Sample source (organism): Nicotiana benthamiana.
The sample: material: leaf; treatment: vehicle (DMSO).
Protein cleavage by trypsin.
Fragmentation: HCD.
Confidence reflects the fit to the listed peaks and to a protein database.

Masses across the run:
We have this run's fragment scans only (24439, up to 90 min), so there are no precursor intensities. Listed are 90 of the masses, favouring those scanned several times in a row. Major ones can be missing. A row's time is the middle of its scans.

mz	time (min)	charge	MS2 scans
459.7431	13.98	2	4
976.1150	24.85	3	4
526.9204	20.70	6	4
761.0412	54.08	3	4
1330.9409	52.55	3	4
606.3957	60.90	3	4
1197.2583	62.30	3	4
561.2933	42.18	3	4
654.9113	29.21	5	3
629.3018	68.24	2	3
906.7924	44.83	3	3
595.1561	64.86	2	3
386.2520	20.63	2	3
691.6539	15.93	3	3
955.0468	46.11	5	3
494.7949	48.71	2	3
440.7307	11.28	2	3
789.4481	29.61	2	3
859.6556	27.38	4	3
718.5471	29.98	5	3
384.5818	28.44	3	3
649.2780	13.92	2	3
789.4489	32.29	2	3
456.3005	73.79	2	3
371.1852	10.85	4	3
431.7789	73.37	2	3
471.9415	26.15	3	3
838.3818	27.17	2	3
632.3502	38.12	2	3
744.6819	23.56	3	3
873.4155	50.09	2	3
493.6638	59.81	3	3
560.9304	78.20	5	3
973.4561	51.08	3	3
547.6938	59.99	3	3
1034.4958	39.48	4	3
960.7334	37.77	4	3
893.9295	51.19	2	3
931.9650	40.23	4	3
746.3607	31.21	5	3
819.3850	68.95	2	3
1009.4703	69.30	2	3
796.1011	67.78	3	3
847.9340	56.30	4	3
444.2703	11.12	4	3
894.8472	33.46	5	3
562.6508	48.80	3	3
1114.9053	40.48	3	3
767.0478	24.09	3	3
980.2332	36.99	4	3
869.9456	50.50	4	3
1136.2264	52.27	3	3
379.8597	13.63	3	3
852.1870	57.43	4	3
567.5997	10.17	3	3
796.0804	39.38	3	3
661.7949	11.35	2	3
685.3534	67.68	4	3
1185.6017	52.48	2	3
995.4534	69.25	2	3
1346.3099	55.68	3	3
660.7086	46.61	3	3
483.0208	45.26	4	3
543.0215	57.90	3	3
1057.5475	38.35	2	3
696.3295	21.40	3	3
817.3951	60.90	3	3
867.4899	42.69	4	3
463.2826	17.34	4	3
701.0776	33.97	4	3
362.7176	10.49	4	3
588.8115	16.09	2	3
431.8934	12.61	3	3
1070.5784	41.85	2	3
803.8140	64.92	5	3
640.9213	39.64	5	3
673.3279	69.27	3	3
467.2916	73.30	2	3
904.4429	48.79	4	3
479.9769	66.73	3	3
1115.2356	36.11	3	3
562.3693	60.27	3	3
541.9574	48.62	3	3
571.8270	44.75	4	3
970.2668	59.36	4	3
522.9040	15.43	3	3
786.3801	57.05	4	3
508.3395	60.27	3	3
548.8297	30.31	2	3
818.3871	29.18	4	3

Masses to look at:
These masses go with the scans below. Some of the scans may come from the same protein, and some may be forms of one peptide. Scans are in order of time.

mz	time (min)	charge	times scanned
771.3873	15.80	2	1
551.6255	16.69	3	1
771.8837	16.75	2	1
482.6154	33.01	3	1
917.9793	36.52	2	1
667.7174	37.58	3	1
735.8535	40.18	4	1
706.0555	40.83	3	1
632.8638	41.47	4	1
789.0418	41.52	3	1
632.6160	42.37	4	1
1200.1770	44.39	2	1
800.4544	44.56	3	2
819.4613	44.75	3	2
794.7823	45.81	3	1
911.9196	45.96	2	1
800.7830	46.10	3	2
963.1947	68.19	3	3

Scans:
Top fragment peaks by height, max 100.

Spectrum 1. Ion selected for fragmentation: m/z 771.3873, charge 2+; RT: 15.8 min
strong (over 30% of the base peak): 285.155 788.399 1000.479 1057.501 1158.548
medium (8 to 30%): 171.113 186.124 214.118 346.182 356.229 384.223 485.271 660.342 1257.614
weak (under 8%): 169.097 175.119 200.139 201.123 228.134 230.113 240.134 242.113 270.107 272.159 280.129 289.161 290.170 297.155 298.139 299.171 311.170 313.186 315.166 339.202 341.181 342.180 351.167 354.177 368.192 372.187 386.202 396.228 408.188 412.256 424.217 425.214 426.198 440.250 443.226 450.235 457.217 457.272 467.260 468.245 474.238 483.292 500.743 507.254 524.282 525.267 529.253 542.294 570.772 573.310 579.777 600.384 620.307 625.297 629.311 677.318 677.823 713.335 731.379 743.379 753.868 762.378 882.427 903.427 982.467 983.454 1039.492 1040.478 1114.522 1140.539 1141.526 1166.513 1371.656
Candidates:
  AVNVTGPDGASVQGGGR - 99%
Protein: a variant or close relative of Glycine-rich protein 2 (GRP-2, P27484, Nicotiana sylvestris)
Marked peaks: y1 at 175.119; y3 at 289.161; y4 at 346.182; y5 at 474.238; y6 at 573.310; y7 at 660.342; y8 at 731.379; y9 at 788.399; y10 at 903.427; y11 at 1000.479; y11^2+ at 500.743; y12 at 1057.501; y12^2+ at 529.253; y13 at 1158.548; y13^2+ at 579.777; y14 at 1257.614; y14^2+ at 629.311; y15 at 1371.656; b2 at 171.113; b3 at 285.155; b4 at 384.223; b5 at 485.271; b6 at 542.294; b10 at 882.427; y5-17 at 457.217; y11-18 at 982.467; y11-17 at 983.454; y12-18 at 1039.492; y12-17 at 1040.478; y13-18 at 1140.539; y13-17 at 1141.526; y13-18^2+ at 570.772; y14-18^2+ at 620.307; y15-17^2+ at 677.823; b5-18 at 467.260; b5-17 at 468.245; b6-18 at 524.282; b6-17 at 525.267; a4 at 356.229; p-18^2+ at 762.378; internal VN-28 at 186.124; internal VQ-28 at 200.139; internal VT at 201.123; internal VN at 214.118; internal VQ at 228.134; internal GPD at 270.107; internal NVT-18 at 297.155; internal VNV at 313.186; internal NVT at 315.166; internal NVTG at 372.187; internal ASVQ at 386.202

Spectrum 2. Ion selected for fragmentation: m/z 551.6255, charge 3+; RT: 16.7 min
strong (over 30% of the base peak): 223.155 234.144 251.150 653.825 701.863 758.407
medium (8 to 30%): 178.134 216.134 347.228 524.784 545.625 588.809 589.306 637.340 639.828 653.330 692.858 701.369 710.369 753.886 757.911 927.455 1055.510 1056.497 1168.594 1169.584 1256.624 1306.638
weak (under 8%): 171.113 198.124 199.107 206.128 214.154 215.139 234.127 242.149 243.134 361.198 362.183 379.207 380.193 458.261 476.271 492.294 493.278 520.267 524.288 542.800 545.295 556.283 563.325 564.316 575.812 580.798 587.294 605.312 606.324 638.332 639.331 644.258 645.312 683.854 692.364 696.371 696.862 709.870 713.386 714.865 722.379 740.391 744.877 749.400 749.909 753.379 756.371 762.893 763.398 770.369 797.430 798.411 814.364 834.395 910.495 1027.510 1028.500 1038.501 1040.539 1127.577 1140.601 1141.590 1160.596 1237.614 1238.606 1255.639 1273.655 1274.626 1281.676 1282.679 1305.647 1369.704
Candidates:
  HIQ[+0.9840]LAVRNDEELSK - 98%
Protein: Histone H2A (LOC104249036, A0A1U7YHX2, Nicotiana sylvestris)
Marked peaks: y2 at 234.144; y3 at 347.228; y4 at 476.271; y5 at 605.312; y7 at 834.395; y10 at 1160.596; y10^2+ at 580.798; y11 at 1273.655; y11^2+ at 637.340; y12^2+ at 701.863; y13^2+ at 758.407; b2 at 251.150; b3 at 380.193; b4 at 493.278; b5 at 564.316; b9^2+ at 524.784; b10^2+ at 589.306; b11 at 1306.638; b11^2+ at 653.825; b12^2+ at 710.369; b13^2+ at 753.886; y2-18 at 216.134; y4-18 at 458.261; y5-18 at 587.294; y12-18^2+ at 692.858; y13-18^2+ at 749.400; b3-18 at 362.183; b11-17^2+ at 645.312; b12-18^2+ at 701.369; b13-18^2+ at 744.877; a2 at 223.155; p-18^3+ at 545.625; internal AV at 171.113; internal IQ[+0.9840]-28 at 215.139; internal IQ[+0.9840] at 243.134; y13-18^2+ isotope at 749.909

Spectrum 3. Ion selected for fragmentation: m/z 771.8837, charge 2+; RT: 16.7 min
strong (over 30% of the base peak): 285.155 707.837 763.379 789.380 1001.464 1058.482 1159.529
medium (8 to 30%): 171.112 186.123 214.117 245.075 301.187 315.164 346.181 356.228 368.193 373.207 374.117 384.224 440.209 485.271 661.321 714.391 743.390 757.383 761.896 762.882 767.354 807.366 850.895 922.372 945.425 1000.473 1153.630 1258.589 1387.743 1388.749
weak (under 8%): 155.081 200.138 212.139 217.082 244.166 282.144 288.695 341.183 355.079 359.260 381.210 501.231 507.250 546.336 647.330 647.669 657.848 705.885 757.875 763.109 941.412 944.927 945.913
Compared with scan 1, this peptide measures about 0.99 Da heavier. Recurring here: that scan's b2, b3, b4, b5 and y4. Moved by the same mass, divided by the ion's charge: that scan's y7 to 661.321, y9 to 789.380, y11 to 1001.464, y11^2+ to 501.231, y12 to 1058.482.
Candidates:
  AVNVTGPDGASVQ[+0.9840]GGGR - 95%
Protein: a variant or close relative of Glycine-rich protein 2 (GRP-2, P27484, Nicotiana sylvestris)
Marked peaks: y4 at 346.181; y7 at 661.321; y9 at 789.380; y11 at 1001.464; y11^2+ at 501.231; y12 at 1058.482; y13 at 1159.529; y14 at 1258.589; b2 at 171.112; b3 at 285.155; b4 at 384.224; b5 at 485.271; a4 at 356.228; p-18^2+ at 762.882; internal GP at 155.081; internal VN-28 at 186.123; internal VN at 214.117; internal NVT at 315.164

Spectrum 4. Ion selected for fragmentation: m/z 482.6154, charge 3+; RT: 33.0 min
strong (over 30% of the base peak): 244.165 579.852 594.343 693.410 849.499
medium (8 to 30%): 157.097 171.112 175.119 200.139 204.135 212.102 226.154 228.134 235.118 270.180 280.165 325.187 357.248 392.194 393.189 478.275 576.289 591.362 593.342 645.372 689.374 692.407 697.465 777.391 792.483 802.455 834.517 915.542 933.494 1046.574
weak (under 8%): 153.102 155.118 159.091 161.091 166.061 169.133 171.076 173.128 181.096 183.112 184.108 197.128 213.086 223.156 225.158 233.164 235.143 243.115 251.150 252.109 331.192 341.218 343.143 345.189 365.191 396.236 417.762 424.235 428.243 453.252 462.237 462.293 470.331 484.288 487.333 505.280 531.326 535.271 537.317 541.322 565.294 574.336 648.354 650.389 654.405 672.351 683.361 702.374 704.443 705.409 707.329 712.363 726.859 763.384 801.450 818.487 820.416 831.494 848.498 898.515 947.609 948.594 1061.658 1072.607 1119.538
Candidates:
  GVMPNIHNLLLPK - 99%
Protein: Histone H2A (LOC104249036, A0A1U7YHX2, Nicotiana sylvestris)
Marked peaks: y2 at 244.165; y3 at 357.248; y4 at 470.331; y6 at 697.465; y7 at 834.517; y7^2+ at 417.762; y8 at 947.609; y9^2+ at 531.326; y10^2+ at 579.852; y11^2+ at 645.372; b2 at 157.097; y2-18 at 226.154; internal PNI at 325.187; internal NLL at 341.218; internal MPN at 343.143; internal NIH at 365.191; internal IHNL at 478.275; internal PNIHN at 576.289; internal PNIHNL at 689.374

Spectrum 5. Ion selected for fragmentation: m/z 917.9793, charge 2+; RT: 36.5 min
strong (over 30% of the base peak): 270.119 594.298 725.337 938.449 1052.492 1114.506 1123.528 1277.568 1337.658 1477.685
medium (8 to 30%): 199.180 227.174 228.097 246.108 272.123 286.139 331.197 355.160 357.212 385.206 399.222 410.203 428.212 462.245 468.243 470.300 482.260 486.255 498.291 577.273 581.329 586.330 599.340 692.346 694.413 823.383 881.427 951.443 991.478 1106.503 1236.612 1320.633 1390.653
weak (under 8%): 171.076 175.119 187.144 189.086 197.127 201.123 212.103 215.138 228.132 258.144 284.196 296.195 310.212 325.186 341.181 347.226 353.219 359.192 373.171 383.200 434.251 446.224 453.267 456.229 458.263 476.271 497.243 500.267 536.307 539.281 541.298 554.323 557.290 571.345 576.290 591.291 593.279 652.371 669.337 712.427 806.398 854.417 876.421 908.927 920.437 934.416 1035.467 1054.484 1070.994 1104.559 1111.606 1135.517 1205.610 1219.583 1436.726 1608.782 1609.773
Candidates:
  LLGDVTIANGGVMPNIHN - 99%
Protein: Histone H2A (LOC104249036, A0A1U7YHX2, Nicotiana sylvestris)
Marked peaks: y2 at 270.119; y3 at 383.200; y4 at 497.243; y5 at 594.298; y6 at 725.337; y8 at 881.427; y9 at 938.449; y10 at 1052.492; y11 at 1123.528; y12 at 1236.612; y13 at 1337.658; y13^2+ at 669.337; y14 at 1436.726; y16 at 1608.782; b2 at 227.174; b3 at 284.196; b4 at 399.222; b5 at 498.291; b6 at 599.340; b7 at 712.427; y5-17 at 577.273; y10-17 at 1035.467; y11-17 at 1106.503; y12-17 at 1219.583; y13-17 at 1320.633; b6-18 at 581.329; b7-18 at 694.413; a2 at 199.180; a6 at 571.345; internal TI-28 at 187.144; internal TI-18 at 197.127; internal VT at 201.123; internal PN at 212.103; internal TI at 215.138; internal NI at 228.132; internal GDV at 272.123; internal LGD at 286.139; internal PNI at 325.186; internal GDVT at 373.171; internal LGDV at 385.206; internal MPNI at 456.229; internal PNIH at 462.245; y16 isotope at 1609.773

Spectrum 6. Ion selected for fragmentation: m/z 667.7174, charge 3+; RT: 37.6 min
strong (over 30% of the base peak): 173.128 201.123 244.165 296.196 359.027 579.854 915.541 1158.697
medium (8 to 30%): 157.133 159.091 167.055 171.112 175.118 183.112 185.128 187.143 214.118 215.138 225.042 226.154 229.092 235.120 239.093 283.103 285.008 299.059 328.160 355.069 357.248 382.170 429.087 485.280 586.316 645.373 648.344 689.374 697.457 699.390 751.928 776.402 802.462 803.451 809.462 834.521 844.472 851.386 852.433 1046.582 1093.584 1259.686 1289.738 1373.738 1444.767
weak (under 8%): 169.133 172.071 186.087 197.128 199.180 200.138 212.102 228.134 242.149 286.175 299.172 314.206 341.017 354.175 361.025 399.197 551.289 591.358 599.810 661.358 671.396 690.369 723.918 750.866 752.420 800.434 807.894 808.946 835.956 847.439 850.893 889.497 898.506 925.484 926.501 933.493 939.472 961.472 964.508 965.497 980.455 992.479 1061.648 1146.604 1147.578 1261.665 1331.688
Compared with scan 4, this peptide measures about 555.31 Da heavier. The peaks in common include that scan's y2, y3, y6, y7, y10^2+ and y11^2+.
Candidates:
  VTIANGGVMPNIHNLLLPK - 99%
Protein: Histone H2A (LOC104249036, A0A1U7YHX2, Nicotiana sylvestris)
Marked peaks: y2 at 244.165; y3 at 357.248; y6 at 697.457; y7 at 834.521; y9 at 1061.648; y10 at 1158.697; y10^2+ at 579.854; y11 at 1289.738; y11^2+ at 645.373; y14^2+ at 751.928; y15^2+ at 808.946; y16^2+ at 844.472; b2 at 201.123; b3 at 314.206; y2-18 at 226.154; y15-17^2+ at 800.434; y16-17^2+ at 835.956; b2-18 at 183.112; b3-18 at 296.196; a2 at 173.128; internal GGV at 214.118; internal NGG at 229.092; internal TIA at 286.175; internal IAN at 299.172; internal NGGV at 328.160; internal PNIHNL at 689.374

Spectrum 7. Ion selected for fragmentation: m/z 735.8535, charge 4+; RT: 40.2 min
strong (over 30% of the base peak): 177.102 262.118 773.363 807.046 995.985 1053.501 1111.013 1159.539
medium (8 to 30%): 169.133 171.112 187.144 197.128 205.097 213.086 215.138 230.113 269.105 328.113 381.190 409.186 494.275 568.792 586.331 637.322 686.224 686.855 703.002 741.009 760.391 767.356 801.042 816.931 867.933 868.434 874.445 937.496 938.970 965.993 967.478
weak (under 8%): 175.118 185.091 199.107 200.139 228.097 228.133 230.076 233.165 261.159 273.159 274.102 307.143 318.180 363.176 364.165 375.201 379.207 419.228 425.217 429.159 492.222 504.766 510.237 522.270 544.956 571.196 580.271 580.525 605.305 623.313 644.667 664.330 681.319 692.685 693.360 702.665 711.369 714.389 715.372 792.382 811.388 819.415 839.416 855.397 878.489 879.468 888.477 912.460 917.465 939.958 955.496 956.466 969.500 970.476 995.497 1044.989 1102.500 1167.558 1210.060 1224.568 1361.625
Candidates:
  GFGFITPDDGGEDLFVHQSGIRSEGFR - 99%
Protein: Glycine-rich protein 2 (GRP-2, P27484, Nicotiana sylvestris)
Marked peaks: y1 at 175.118; y3 at 379.207; y9^2+ at 504.766; y10^2+ at 568.792; y11^2+ at 637.322; y11^3+ at 425.217; y12^2+ at 686.855; y13^2+ at 760.391; y14^2+ at 816.931; y14^3+ at 544.956; y15^2+ at 874.445; y16^2+ at 938.970; y17^2+ at 967.478; y18^2+ at 995.985; y18^3+ at 664.330; y19^2+ at 1053.501; y19^3+ at 702.665; y20^2+ at 1111.013; y20^3+ at 741.009; y21^2+ at 1159.539; y21^3+ at 773.363; y22^2+ at 1210.060; y22^3+ at 807.046; b2 at 205.097; b3 at 262.118; b4 at 409.186; b5 at 522.270; b6 at 623.313; y19-17^2+ at 1044.989; y20-17^2+ at 1102.500; b6-18 at 605.305; a2 at 177.102; a4 at 381.190; a5 at 494.275; internal GI at 171.112; internal PD-28 at 185.091; internal IT-28 at 187.144; internal IT-18 at 197.128; internal TP at 199.107; internal PD at 213.086; internal IT at 215.138; internal DGG at 230.076; internal FI-28 at 233.165; internal FI at 261.159; internal SEG at 274.102; internal GFI at 318.180; internal PDD at 328.113; internal GFIT at 419.228; internal TPDD at 429.159; internal PDDGGE at 571.196; y19^3+ isotope at 703.002

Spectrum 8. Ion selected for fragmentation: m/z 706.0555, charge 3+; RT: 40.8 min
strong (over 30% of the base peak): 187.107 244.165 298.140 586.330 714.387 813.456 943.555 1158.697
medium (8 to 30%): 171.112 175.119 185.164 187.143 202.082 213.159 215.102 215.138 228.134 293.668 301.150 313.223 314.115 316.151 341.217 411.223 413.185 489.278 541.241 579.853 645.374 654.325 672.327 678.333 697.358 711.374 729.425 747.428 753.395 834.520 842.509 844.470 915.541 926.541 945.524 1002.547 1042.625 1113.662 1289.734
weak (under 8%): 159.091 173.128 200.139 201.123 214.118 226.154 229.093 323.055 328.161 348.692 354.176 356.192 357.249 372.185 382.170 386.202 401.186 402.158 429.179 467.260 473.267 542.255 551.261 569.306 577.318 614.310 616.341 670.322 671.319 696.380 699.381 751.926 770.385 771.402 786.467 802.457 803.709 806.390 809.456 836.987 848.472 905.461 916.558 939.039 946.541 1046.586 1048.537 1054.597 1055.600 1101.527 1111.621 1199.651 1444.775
Compared with scan 6, this peptide measures about 115.01 Da heavier. The peaks in common include scan 6's y3, y7, y10, y10^2+, y11, y11^2+, y14^2+ and y16^2+.
Candidates:
  DVTIANGGVMPNIHNLLLPK - 90%
Protein: Histone H2A (LOC104249036, A0A1U7YHX2, Nicotiana sylvestris)
Marked peaks: y2 at 244.165; y3 at 357.249; y7 at 834.520; y10 at 1158.697; y10^2+ at 579.853; y11 at 1289.734; y11^2+ at 645.374; y14^2+ at 751.926; y16^2+ at 844.470; b2 at 215.102; b3 at 316.151; b6 at 614.310; y2-18 at 226.154; b3-18 at 298.140; b4-18 at 411.223; a2 at 187.107; internal GGV at 214.118; internal NGG at 229.093; internal NGGV at 328.161; internal NLL at 341.217; internal IANG at 356.192

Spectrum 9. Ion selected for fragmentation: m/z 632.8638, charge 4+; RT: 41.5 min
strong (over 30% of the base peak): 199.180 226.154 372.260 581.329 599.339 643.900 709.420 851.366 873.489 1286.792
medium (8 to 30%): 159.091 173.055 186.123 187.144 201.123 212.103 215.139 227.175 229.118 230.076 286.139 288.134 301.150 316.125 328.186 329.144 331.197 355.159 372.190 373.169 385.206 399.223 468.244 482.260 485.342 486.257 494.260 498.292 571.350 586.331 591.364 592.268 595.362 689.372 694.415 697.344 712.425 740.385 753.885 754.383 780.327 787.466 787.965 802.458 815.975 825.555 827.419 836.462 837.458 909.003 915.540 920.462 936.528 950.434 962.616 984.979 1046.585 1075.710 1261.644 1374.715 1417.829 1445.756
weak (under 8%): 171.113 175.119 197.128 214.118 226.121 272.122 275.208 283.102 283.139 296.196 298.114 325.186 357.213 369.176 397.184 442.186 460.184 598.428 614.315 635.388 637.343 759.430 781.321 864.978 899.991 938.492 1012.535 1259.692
Compared with scan 5, this peptide measures about 693.48 Da heavier. Shared peaks include that scan's b2, b4, b5, b6 and b7.
Candidates:
  LLGDVTIAN[+0.9840]GGVMPNIHNLLLPKK - 99%
Protein: Histone H2A (LOC104249036, A0A1U7YHX2, Nicotiana sylvestris)
Marked peaks: y2 at 275.208; y3 at 372.260; y4 at 485.342; y5 at 598.428; y7 at 825.555; y8 at 962.616; y11 at 1286.792; y11^2+ at 643.900; y12 at 1417.829; y12^2+ at 709.420; y14^2+ at 787.466; y15^2+ at 815.975; y16^2+ at 873.489; y17^2+ at 909.003; b2 at 227.175; b4 at 399.223; b5 at 498.292; b6 at 599.339; b7 at 712.425; b11 at 1012.535; y11-17^2+ at 635.388; y16-17^2+ at 864.978; b6-18 at 581.329; b7-18 at 694.415; a2 at 199.180; internal LG at 171.113; internal GD at 173.055; internal TI-28 at 187.144; internal TI-18 at 197.128; internal VT at 201.123; internal PN at 212.103; internal GGV at 214.118; internal TI at 215.139; internal PK at 226.154; internal N[+0.9840]GG at 230.076; internal GDV at 272.122; internal LGD at 286.139; internal PNI at 325.186; internal N[+0.9840]GGV at 329.144; internal GDVT at 373.169; internal LGDV at 385.206; internal PNIHNL at 689.372; y14^2+ isotope at 787.965

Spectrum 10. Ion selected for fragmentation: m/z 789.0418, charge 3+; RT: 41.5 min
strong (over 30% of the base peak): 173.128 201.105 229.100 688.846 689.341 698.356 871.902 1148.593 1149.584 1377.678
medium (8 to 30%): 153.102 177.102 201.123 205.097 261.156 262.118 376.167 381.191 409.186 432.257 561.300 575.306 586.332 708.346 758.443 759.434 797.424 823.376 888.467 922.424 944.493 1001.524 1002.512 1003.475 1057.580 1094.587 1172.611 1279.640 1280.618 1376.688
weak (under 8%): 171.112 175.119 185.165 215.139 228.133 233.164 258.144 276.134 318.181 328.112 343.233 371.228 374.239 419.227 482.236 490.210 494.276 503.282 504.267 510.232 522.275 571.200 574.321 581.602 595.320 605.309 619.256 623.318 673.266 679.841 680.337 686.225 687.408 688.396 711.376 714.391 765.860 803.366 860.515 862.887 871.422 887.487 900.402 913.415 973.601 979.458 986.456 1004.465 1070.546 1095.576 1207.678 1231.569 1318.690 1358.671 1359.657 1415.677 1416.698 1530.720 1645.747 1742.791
Against scan 7, the neutral mass is about 575.28 Da lighter. Shared peaks include that scan's b2, b3, b4, b5, b6 and y1. Moved by the same mass, divided by the ion's charge: that scan's y17^2+ to 679.841 (y12^2+ here), y18^2+ to 708.346 (y13^2+ here), y19^2+ to 765.860 (y14^2+ here), y20^2+ to 823.376 (y15^2+ here), y21^2+ to 871.902 (y16^2+ here).
Candidates:
  GFGFITPDDGGEDLFVHQ[+0.9840]SGIR - 99%
Protein: Glycine-rich protein 2 (GRP-2, P27484, Nicotiana sylvestris)
Marked peaks: y1 at 175.119; y4 at 432.257; y5 at 561.300; y6 at 698.356; y7 at 797.424; y8 at 944.493; y9 at 1057.580; y10 at 1172.611; y12 at 1358.671; y12^2+ at 679.841; y13 at 1415.677; y13^2+ at 708.346; y14 at 1530.720; y14^2+ at 765.860; y15 at 1645.747; y15^2+ at 823.376; y16 at 1742.791; y16^2+ at 871.902; y17^2+ at 922.424; b2 at 205.097; b3 at 262.118; b4 at 409.186; b5 at 522.275; b6 at 623.318; y6-18 at 680.337; y16-18^2+ at 862.887; y17-18^2+ at 913.415; b5-18 at 504.267; b6-18 at 605.309; a2 at 177.102; a4 at 381.191; a5 at 494.276; a6 at 595.320; internal SGI at 258.144; internal GFI at 318.181; internal PDD at 328.112; internal GFIT at 419.227; internal PDDGGE at 571.200

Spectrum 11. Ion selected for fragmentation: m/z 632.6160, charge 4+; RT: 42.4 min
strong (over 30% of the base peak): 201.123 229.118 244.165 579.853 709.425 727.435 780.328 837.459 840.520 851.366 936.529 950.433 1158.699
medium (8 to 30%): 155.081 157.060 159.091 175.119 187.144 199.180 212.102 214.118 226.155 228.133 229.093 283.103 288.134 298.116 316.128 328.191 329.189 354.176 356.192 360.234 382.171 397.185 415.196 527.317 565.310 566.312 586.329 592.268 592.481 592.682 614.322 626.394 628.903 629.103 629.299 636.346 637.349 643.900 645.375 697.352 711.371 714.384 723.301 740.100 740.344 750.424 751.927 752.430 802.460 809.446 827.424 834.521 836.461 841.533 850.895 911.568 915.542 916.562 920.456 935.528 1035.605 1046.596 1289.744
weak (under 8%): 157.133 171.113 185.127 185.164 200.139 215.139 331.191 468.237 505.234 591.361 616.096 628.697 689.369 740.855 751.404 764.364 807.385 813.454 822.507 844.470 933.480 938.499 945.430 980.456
Against scan 8, the neutral mass is about 411.29 Da heavier. The peaks in common include that scan's y2, y7, y10, y10^2+, y11, y11^2+, y14^2+ and y16^2+. Moved by the same mass: that scan's b2 to 626.394 (b6 here), b3 to 727.435 (b7 here).
Candidates:
  KLLGDVTIANGGVMPNIHNLLLPK - 90%
Protein: Histone H2A (LOC104249036, A0A1U7YHX2, Nicotiana sylvestris)
Marked peaks: y2 at 244.165; y7 at 834.521; y10 at 1158.699; y10^2+ at 579.853; y11 at 1289.744; y11^2+ at 645.375; y14^2+ at 751.927; y16^2+ at 844.470; b5 at 527.317; b6 at 626.394; b7 at 727.435; b8 at 840.520; y2-18 at 226.155; b7-18 at 709.425; b8-18 at 822.507; internal GGV at 214.118; internal NGG at 229.093; internal IANG at 356.192; internal PNIHNL at 689.369; y14^2+ isotope at 752.430

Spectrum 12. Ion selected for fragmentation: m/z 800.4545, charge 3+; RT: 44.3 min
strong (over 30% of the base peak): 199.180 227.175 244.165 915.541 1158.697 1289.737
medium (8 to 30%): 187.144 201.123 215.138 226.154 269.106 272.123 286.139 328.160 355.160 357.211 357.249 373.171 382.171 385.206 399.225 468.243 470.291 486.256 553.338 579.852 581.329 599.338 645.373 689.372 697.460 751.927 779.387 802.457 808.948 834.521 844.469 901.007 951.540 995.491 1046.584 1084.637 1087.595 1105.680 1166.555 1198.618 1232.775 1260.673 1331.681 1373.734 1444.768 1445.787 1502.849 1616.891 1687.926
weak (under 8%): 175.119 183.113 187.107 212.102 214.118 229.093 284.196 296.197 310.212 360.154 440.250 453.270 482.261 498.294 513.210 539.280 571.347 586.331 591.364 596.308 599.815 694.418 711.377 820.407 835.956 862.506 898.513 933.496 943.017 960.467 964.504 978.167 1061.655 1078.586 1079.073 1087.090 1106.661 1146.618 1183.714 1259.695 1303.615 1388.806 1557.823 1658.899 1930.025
Relative to scan 11, the neutral mass is about 128.09 Da lighter. The peaks in common include scan 11's y2, y7, y10, y10^2+, y11, y11^2+, y14^2+ and y16^2+. Shifted by that mass: that scan's b5 to 399.225 (b4 here), b6 to 498.294 (b5 here), b7 to 599.338 (b6 here).
Candidates:
  LLGDVTIANGGVMPNIHNLLLPK - 99%
Protein: Histone H2A (LOC104249036, A0A1U7YHX2, Nicotiana sylvestris)
Marked peaks: y2 at 244.165; y3 at 357.249; y6 at 697.460; y7 at 834.521; y10 at 1158.697; y10^2+ at 579.852; y11 at 1289.737; y11^2+ at 645.373; y12 at 1388.806; y14 at 1502.849; y14^2+ at 751.927; y15 at 1616.891; y15^2+ at 808.948; y16 at 1687.926; y16^2+ at 844.469; y17^2+ at 901.007; y18^2+ at 951.540; y21^2+ at 1087.090; b2 at 227.175; b3 at 284.196; b4 at 399.225; b5 at 498.294; b6 at 599.338; b19 at 1930.025; y2-18 at 226.154; y16-17^2+ at 835.956; y18-17^2+ at 943.017; b6-18 at 581.329; b7-18 at 694.418; a2 at 199.180; a6 at 571.347; internal VT-18 at 183.113; internal TI-28 at 187.144; internal VT at 201.123; internal PN at 212.102; internal GGV at 214.118; internal TI at 215.138; internal NGG at 229.093; internal GDV at 272.123; internal LGD at 286.139; internal NGGV at 328.160; internal GDVT at 373.171; internal LGDV at 385.206; internal PNIHNL at 689.372; y21^2+ isotope at 1087.595

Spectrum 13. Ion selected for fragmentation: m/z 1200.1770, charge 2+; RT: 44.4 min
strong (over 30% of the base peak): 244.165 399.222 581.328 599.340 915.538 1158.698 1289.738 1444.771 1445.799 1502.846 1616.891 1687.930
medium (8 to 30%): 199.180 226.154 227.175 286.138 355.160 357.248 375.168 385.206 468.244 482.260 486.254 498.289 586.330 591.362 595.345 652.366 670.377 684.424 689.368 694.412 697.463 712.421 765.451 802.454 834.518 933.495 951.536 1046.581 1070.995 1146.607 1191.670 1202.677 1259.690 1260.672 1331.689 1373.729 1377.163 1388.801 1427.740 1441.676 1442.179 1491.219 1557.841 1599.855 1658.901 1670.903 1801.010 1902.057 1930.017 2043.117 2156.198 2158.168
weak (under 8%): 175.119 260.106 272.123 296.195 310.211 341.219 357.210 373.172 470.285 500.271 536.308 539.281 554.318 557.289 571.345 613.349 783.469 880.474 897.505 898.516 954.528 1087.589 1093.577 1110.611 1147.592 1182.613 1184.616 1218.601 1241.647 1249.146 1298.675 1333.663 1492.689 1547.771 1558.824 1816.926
The same neutral mass as scan 12, at another charge and at about the same time. Recurring here: that scan's y7, y10, y11, y12, y14, y15, y16 and y18^2+.
Candidates:
  LLGDVTIANGGVMPNIHNLLLPK - 99%
Protein: Histone H2A (LOC104249036, A0A1U7YHX2, Nicotiana sylvestris)
Marked peaks: y2 at 244.165; y3 at 357.248; y6 at 697.463; y7 at 834.518; y10 at 1158.698; y11 at 1289.738; y12 at 1388.801; y14 at 1502.846; y15 at 1616.891; y16 at 1687.930; y17 at 1801.010; y18 at 1902.057; y18^2+ at 951.536; b2 at 227.175; b4 at 399.222; b5 at 498.289; b6 at 599.340; b7 at 712.421; b8 at 783.469; b9 at 897.505; b10 at 954.528; b12 at 1110.611; b13 at 1241.647; b18 at 1816.926; b19 at 1930.017; b20 at 2043.117; b21 at 2156.198; y2-18 at 226.154; y15-17 at 1599.855; y16-17 at 1670.903; b6-18 at 581.328; b7-18 at 694.412; b8-18 at 765.451; b9-17 at 880.474; b12-17 at 1093.577; a2 at 199.180; a6 at 571.345; a7 at 684.424; p-17^2+ at 1191.670; internal GDV at 272.123; internal LGD at 286.138; internal NLL at 341.219; internal GDVT at 373.172; internal LGDV at 385.206; internal PNIHNL at 689.368; b9 isotope at 898.516

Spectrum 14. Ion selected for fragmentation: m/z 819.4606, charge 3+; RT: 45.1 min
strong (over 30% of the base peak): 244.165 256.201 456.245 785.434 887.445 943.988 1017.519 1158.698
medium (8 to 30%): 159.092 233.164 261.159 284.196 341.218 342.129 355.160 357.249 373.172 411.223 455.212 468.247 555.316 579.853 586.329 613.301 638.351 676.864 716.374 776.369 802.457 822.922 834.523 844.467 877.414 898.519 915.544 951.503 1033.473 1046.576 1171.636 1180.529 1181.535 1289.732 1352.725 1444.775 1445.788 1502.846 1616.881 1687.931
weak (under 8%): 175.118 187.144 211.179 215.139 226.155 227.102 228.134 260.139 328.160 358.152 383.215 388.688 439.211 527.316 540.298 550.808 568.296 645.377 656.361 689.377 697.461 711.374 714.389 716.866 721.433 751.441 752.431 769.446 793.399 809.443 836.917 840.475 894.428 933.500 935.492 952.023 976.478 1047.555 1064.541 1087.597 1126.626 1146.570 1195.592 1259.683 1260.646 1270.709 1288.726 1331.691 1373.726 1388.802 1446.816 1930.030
Against scan 12, the neutral mass is about 57.02 Da heavier. Recurring here: that scan's y10^2+, y11, y11^2+, y12, y14, y15, y16 and y16^2+. Moved by the same mass: that scan's b2 to 284.196, b3 to 341.218, b4 to 456.245, b5 to 555.316, b6 to 656.361.
Candidates:
  [+57.0215]-LLGDVTIANGGVMPNIHNLLLPK - 65%
Protein: Histone H2A (LOC104249036, A0A1U7YHX2, Nicotiana sylvestris), if the peptide is right
Marked peaks: y2 at 244.165; y3 at 357.249; y6 at 697.461; y7 at 834.523; y10 at 1158.698; y10^2+ at 579.853; y11 at 1289.732; y11^2+ at 645.377; y12 at 1388.802; y14 at 1502.846; y15 at 1616.881; y16 at 1687.931; y16^2+ at 844.467; b2 at 284.196; b3 at 341.218; b4 at 456.245; b5 at 555.316; b6 at 656.361; b7 at 769.446; b8 at 840.475; y2-18 at 226.155; b6-18 at 638.351; b7-18 at 751.441; a2 at 256.201; a5 at 527.316; internal NGGV at 328.160; internal GDVT at 373.172

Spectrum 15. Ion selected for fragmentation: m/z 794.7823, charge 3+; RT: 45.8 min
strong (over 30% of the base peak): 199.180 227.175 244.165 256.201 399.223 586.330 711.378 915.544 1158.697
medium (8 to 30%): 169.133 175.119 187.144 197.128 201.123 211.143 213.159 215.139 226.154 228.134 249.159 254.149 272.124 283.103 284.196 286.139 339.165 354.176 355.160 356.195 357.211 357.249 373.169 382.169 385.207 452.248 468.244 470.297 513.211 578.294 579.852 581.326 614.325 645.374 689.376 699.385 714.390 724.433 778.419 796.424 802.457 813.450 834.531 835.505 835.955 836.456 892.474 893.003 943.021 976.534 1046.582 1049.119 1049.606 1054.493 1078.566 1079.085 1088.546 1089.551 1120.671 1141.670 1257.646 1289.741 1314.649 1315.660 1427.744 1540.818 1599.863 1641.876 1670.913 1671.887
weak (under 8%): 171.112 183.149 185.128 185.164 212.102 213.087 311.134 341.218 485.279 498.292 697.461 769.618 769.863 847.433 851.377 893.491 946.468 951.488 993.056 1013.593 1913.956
Relative to scan 13, the neutral mass is about 17.01 Da lighter. Shared peaks include that scan's b2, b4, b5, y2, y3, y6, y10 and y11. Shifted by that mass, divided by the ion's charge: scan 13's y15 to 1599.863, y16 to 1670.913, y18^2+ to 943.021.
Candidates:
  LLGDVTIAN[-17.0265]GGVMPNIHNLLLPK - 70%
Protein: Histone H2A (LOC104249036, A0A1U7YHX2, Nicotiana sylvestris), if the peptide is right
Marked peaks: y2 at 244.165; y3 at 357.249; y6 at 697.461; y10 at 1158.697; y10^2+ at 579.852; y11 at 1289.741; y11^2+ at 645.374; y15 at 1599.863; y16 at 1670.913; y16^2+ at 835.955; y18^2+ at 943.021; b2 at 227.175; b3 at 284.196; b4 at 399.223; b5 at 498.292; y2-18 at 226.154; y10-17 at 1141.670; b6-18 at 581.326; a2 at 199.180; a3 at 256.201; a5 at 470.297; internal GDV at 272.124; internal AN[-17.0265]GG at 283.103; internal LGD at 286.139; internal N[-17.0265]GGV at 311.134; internal IAN[-17.0265]G at 339.165; internal NLL at 341.218; internal GDVT at 373.169; internal LGDV at 385.207; internal PNIHNL at 689.376; y16^2+ isotope at 836.456

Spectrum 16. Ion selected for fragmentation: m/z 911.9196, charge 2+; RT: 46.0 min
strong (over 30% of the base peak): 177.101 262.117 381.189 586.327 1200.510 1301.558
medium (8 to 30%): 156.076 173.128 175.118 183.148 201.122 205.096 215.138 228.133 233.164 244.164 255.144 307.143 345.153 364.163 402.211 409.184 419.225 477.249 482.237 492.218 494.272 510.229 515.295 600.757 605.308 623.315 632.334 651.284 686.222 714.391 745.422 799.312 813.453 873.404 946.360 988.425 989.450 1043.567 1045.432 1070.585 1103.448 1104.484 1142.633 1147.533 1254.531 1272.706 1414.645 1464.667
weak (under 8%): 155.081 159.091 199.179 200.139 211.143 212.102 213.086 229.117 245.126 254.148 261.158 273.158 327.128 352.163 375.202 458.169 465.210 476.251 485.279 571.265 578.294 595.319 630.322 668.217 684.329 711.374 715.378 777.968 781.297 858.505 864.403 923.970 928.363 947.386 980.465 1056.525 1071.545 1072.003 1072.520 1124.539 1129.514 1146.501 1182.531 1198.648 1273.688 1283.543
Against scan 7, this peptide measures about 1117.56 Da lighter. Shared peaks include that scan's b2, b3, b4 and b6. Shifted by that mass, divided by the ion's charge: scan 7's y21^2+ to 600.757 (y11^2+ here), y22^2+ to 651.284 (y12^2+ here).
Candidates:
  GFGFITPDDGGEDLFVH - 99%
Protein: Glycine-rich protein 2 (GRP-2, P27484, Nicotiana sylvestris)
Marked peaks: y1 at 156.076; y2 at 255.144; y3 at 402.211; y4 at 515.295; y5 at 630.322; y8 at 873.404; y9 at 988.425; y11 at 1200.510; y11^2+ at 600.757; y12 at 1301.558; y12^2+ at 651.284; y13 at 1414.645; b2 at 205.096; b3 at 262.117; b4 at 409.184; b6 at 623.315; y12-18 at 1283.543; b6-18 at 605.308; a2 at 177.101; a4 at 381.189; a6 at 595.319; internal FGF at 352.163; internal GFIT at 419.225

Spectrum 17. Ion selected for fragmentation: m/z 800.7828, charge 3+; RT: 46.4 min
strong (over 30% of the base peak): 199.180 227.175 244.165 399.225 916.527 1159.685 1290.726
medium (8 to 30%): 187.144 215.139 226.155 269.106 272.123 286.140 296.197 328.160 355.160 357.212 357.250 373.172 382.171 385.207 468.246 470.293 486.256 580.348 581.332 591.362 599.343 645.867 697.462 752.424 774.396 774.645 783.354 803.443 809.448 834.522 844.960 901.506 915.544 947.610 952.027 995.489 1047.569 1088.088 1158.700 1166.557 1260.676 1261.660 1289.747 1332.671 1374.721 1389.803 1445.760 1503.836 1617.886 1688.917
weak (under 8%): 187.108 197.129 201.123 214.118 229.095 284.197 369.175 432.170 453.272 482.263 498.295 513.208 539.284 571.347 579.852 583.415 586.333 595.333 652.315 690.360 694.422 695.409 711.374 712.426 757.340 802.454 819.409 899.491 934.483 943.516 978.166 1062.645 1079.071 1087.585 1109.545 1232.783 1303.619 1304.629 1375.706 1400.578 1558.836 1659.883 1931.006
Against scan 12, this peptide measures about 0.98 Da heavier. Recurring here: that scan's b3, b4, b5, b6, y2, y3, y6 and y7. Shifted by that mass, divided by the ion's charge: that scan's b19 to 1931.006, y10 to 1159.685, y10^2+ to 580.348, y11 to 1290.726, y11^2+ to 645.867.
Candidates:
  LLGDVTIANGGVMPN[+0.9840]IHNLLLPK - 99%
Protein: Histone H2A (LOC104249036, A0A1U7YHX2, Nicotiana sylvestris)
Marked peaks: y2 at 244.165; y3 at 357.250; y5 at 583.415; y6 at 697.462; y7 at 834.522; y8 at 947.610; y9 at 1062.645; y10 at 1159.685; y10^2+ at 580.348; y11 at 1290.726; y11^2+ at 645.867; y12 at 1389.803; y12^2+ at 695.409; y14 at 1503.836; y14^2+ at 752.424; y15 at 1617.886; y15^2+ at 809.448; y16 at 1688.917; y16^2+ at 844.960; y17^2+ at 901.506; y18^2+ at 952.027; y21^2+ at 1087.585; b2 at 227.175; b3 at 284.197; b4 at 399.225; b5 at 498.295; b6 at 599.343; b7 at 712.426; b19 at 1931.006; y2-18 at 226.155; y18-17^2+ at 943.516; b6-18 at 581.332; b7-18 at 694.422; a2 at 199.180; a6 at 571.347; internal TI-28 at 187.144; internal TI-18 at 197.129; internal VT at 201.123; internal GGV at 214.118; internal TI at 215.139; internal NGG at 229.095; internal GDV at 272.123; internal LGD at 286.140; internal NGGV at 328.160; internal GDVT at 373.172; internal LGDV at 385.207; internal PN[+0.9840]IHNL at 690.360; y21^2+ isotope at 1088.088

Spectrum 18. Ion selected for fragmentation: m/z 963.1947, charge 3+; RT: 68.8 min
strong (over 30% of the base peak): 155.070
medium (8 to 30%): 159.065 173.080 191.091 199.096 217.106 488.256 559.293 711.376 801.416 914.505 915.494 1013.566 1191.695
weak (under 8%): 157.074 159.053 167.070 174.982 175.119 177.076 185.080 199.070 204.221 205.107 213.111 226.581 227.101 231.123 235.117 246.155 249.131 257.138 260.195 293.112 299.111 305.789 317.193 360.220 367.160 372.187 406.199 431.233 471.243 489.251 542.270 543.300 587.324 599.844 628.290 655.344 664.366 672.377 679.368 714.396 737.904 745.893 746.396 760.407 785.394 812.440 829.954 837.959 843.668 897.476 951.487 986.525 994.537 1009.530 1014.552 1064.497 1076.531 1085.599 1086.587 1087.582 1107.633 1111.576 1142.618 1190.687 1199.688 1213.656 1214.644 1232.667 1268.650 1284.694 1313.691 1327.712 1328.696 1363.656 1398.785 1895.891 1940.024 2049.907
Candidates:
  VGSGAPVYLAAVLEYLAAEVLELAGNAAR - 90%
Protein: Histone H2A (LOC104218071, A0A1U7VWI1, Nicotiana sylvestris)
Marked peaks: y1 at 175.119; y2 at 246.155; y3 at 317.193; y4 at 431.233; y5 at 488.256; y6 at 559.293; y7 at 672.377; y8 at 801.416; y9 at 914.505; y10 at 1013.566; y11 at 1142.618; y12 at 1213.656; y13 at 1284.694; b5 at 372.187; b10 at 915.494; b11 at 986.525; b12 at 1085.599; b14 at 1327.712; y6-17 at 542.270; y7-17 at 655.344; y26-18^2+ at 1313.691; b10-18 at 897.476; internal LEY at 406.199; internal EVLE at 471.243

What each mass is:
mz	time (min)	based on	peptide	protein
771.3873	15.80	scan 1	AVNVTGPDGASVQGGGR	a variant or close relative of GRP-2
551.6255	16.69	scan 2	HIQ[+0.9840]LAVRNDEELSK	Histone H2A (A0A1U7YHX2)
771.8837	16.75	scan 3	AVNVTGPDGASVQ[+0.9840]GGGR	a variant or close relative of GRP-2
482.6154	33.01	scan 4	GVMPNIHNLLLPK	Histone H2A (A0A1U7YHX2)
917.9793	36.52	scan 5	LLGDVTIANGGVMPNIHN	Histone H2A (A0A1U7YHX2)
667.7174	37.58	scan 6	VTIANGGVMPNIHNLLLPK	Histone H2A (A0A1U7YHX2)
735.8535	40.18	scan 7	GFGFITPDDGGEDLFVHQSGIRSEGFR	GRP-2
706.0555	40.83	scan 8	DVTIANGGVMPNIHNLLLPK	Histone H2A (A0A1U7YHX2)
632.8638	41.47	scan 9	LLGDVTIAN[+0.9840]GGVMPNIHNLLLPKK	Histone H2A (A0A1U7YHX2)
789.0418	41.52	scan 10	GFGFITPDDGGEDLFVHQ[+0.9840]SGIR	GRP-2
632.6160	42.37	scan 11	KLLGDVTIANGGVMPNIHNLLLPK	Histone H2A (A0A1U7YHX2)
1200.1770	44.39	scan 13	LLGDVTIANGGVMPNIHNLLLPK	Histone H2A (A0A1U7YHX2)
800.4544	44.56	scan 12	LLGDVTIANGGVMPNIHNLLLPK	Histone H2A (A0A1U7YHX2)
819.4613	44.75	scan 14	[+57.0215]-LLGDVTIANGGVMPNIHNLLLPK (uncertain)	Histone H2A (A0A1U7YHX2), if the peptide is right
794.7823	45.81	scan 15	LLGDVTIAN[-17.0265]GGVMPNIHNLLLPK (uncertain)	Histone H2A (A0A1U7YHX2), if the peptide is right
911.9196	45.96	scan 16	GFGFITPDDGGEDLFVH	GRP-2
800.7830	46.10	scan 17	LLGDVTIANGGVMPN[+0.9840]IHNLLLPK	Histone H2A (A0A1U7YHX2)
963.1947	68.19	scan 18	VGSGAPVYLAAVLEYLAAEVLELAGNAAR	Histone H2A (A0A1U7VWI1)

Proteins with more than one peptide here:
- Scans 1, 3, 7, 10 and 16: 4 peptides of Glycine-rich protein 2 (GRP-2, P27484, Nicotiana sylvestris) or of its close relatives.
- Scans 2, 4, 5, 6, 8, 9, 11, 12, 13 and 17: 8 peptides of Histone H2A (LOC104249036, A0A1U7YHX2, Nicotiana sylvestris). These scans cover residues 84-121 of its 133 residues. Scans 14 and 15 may belong here too.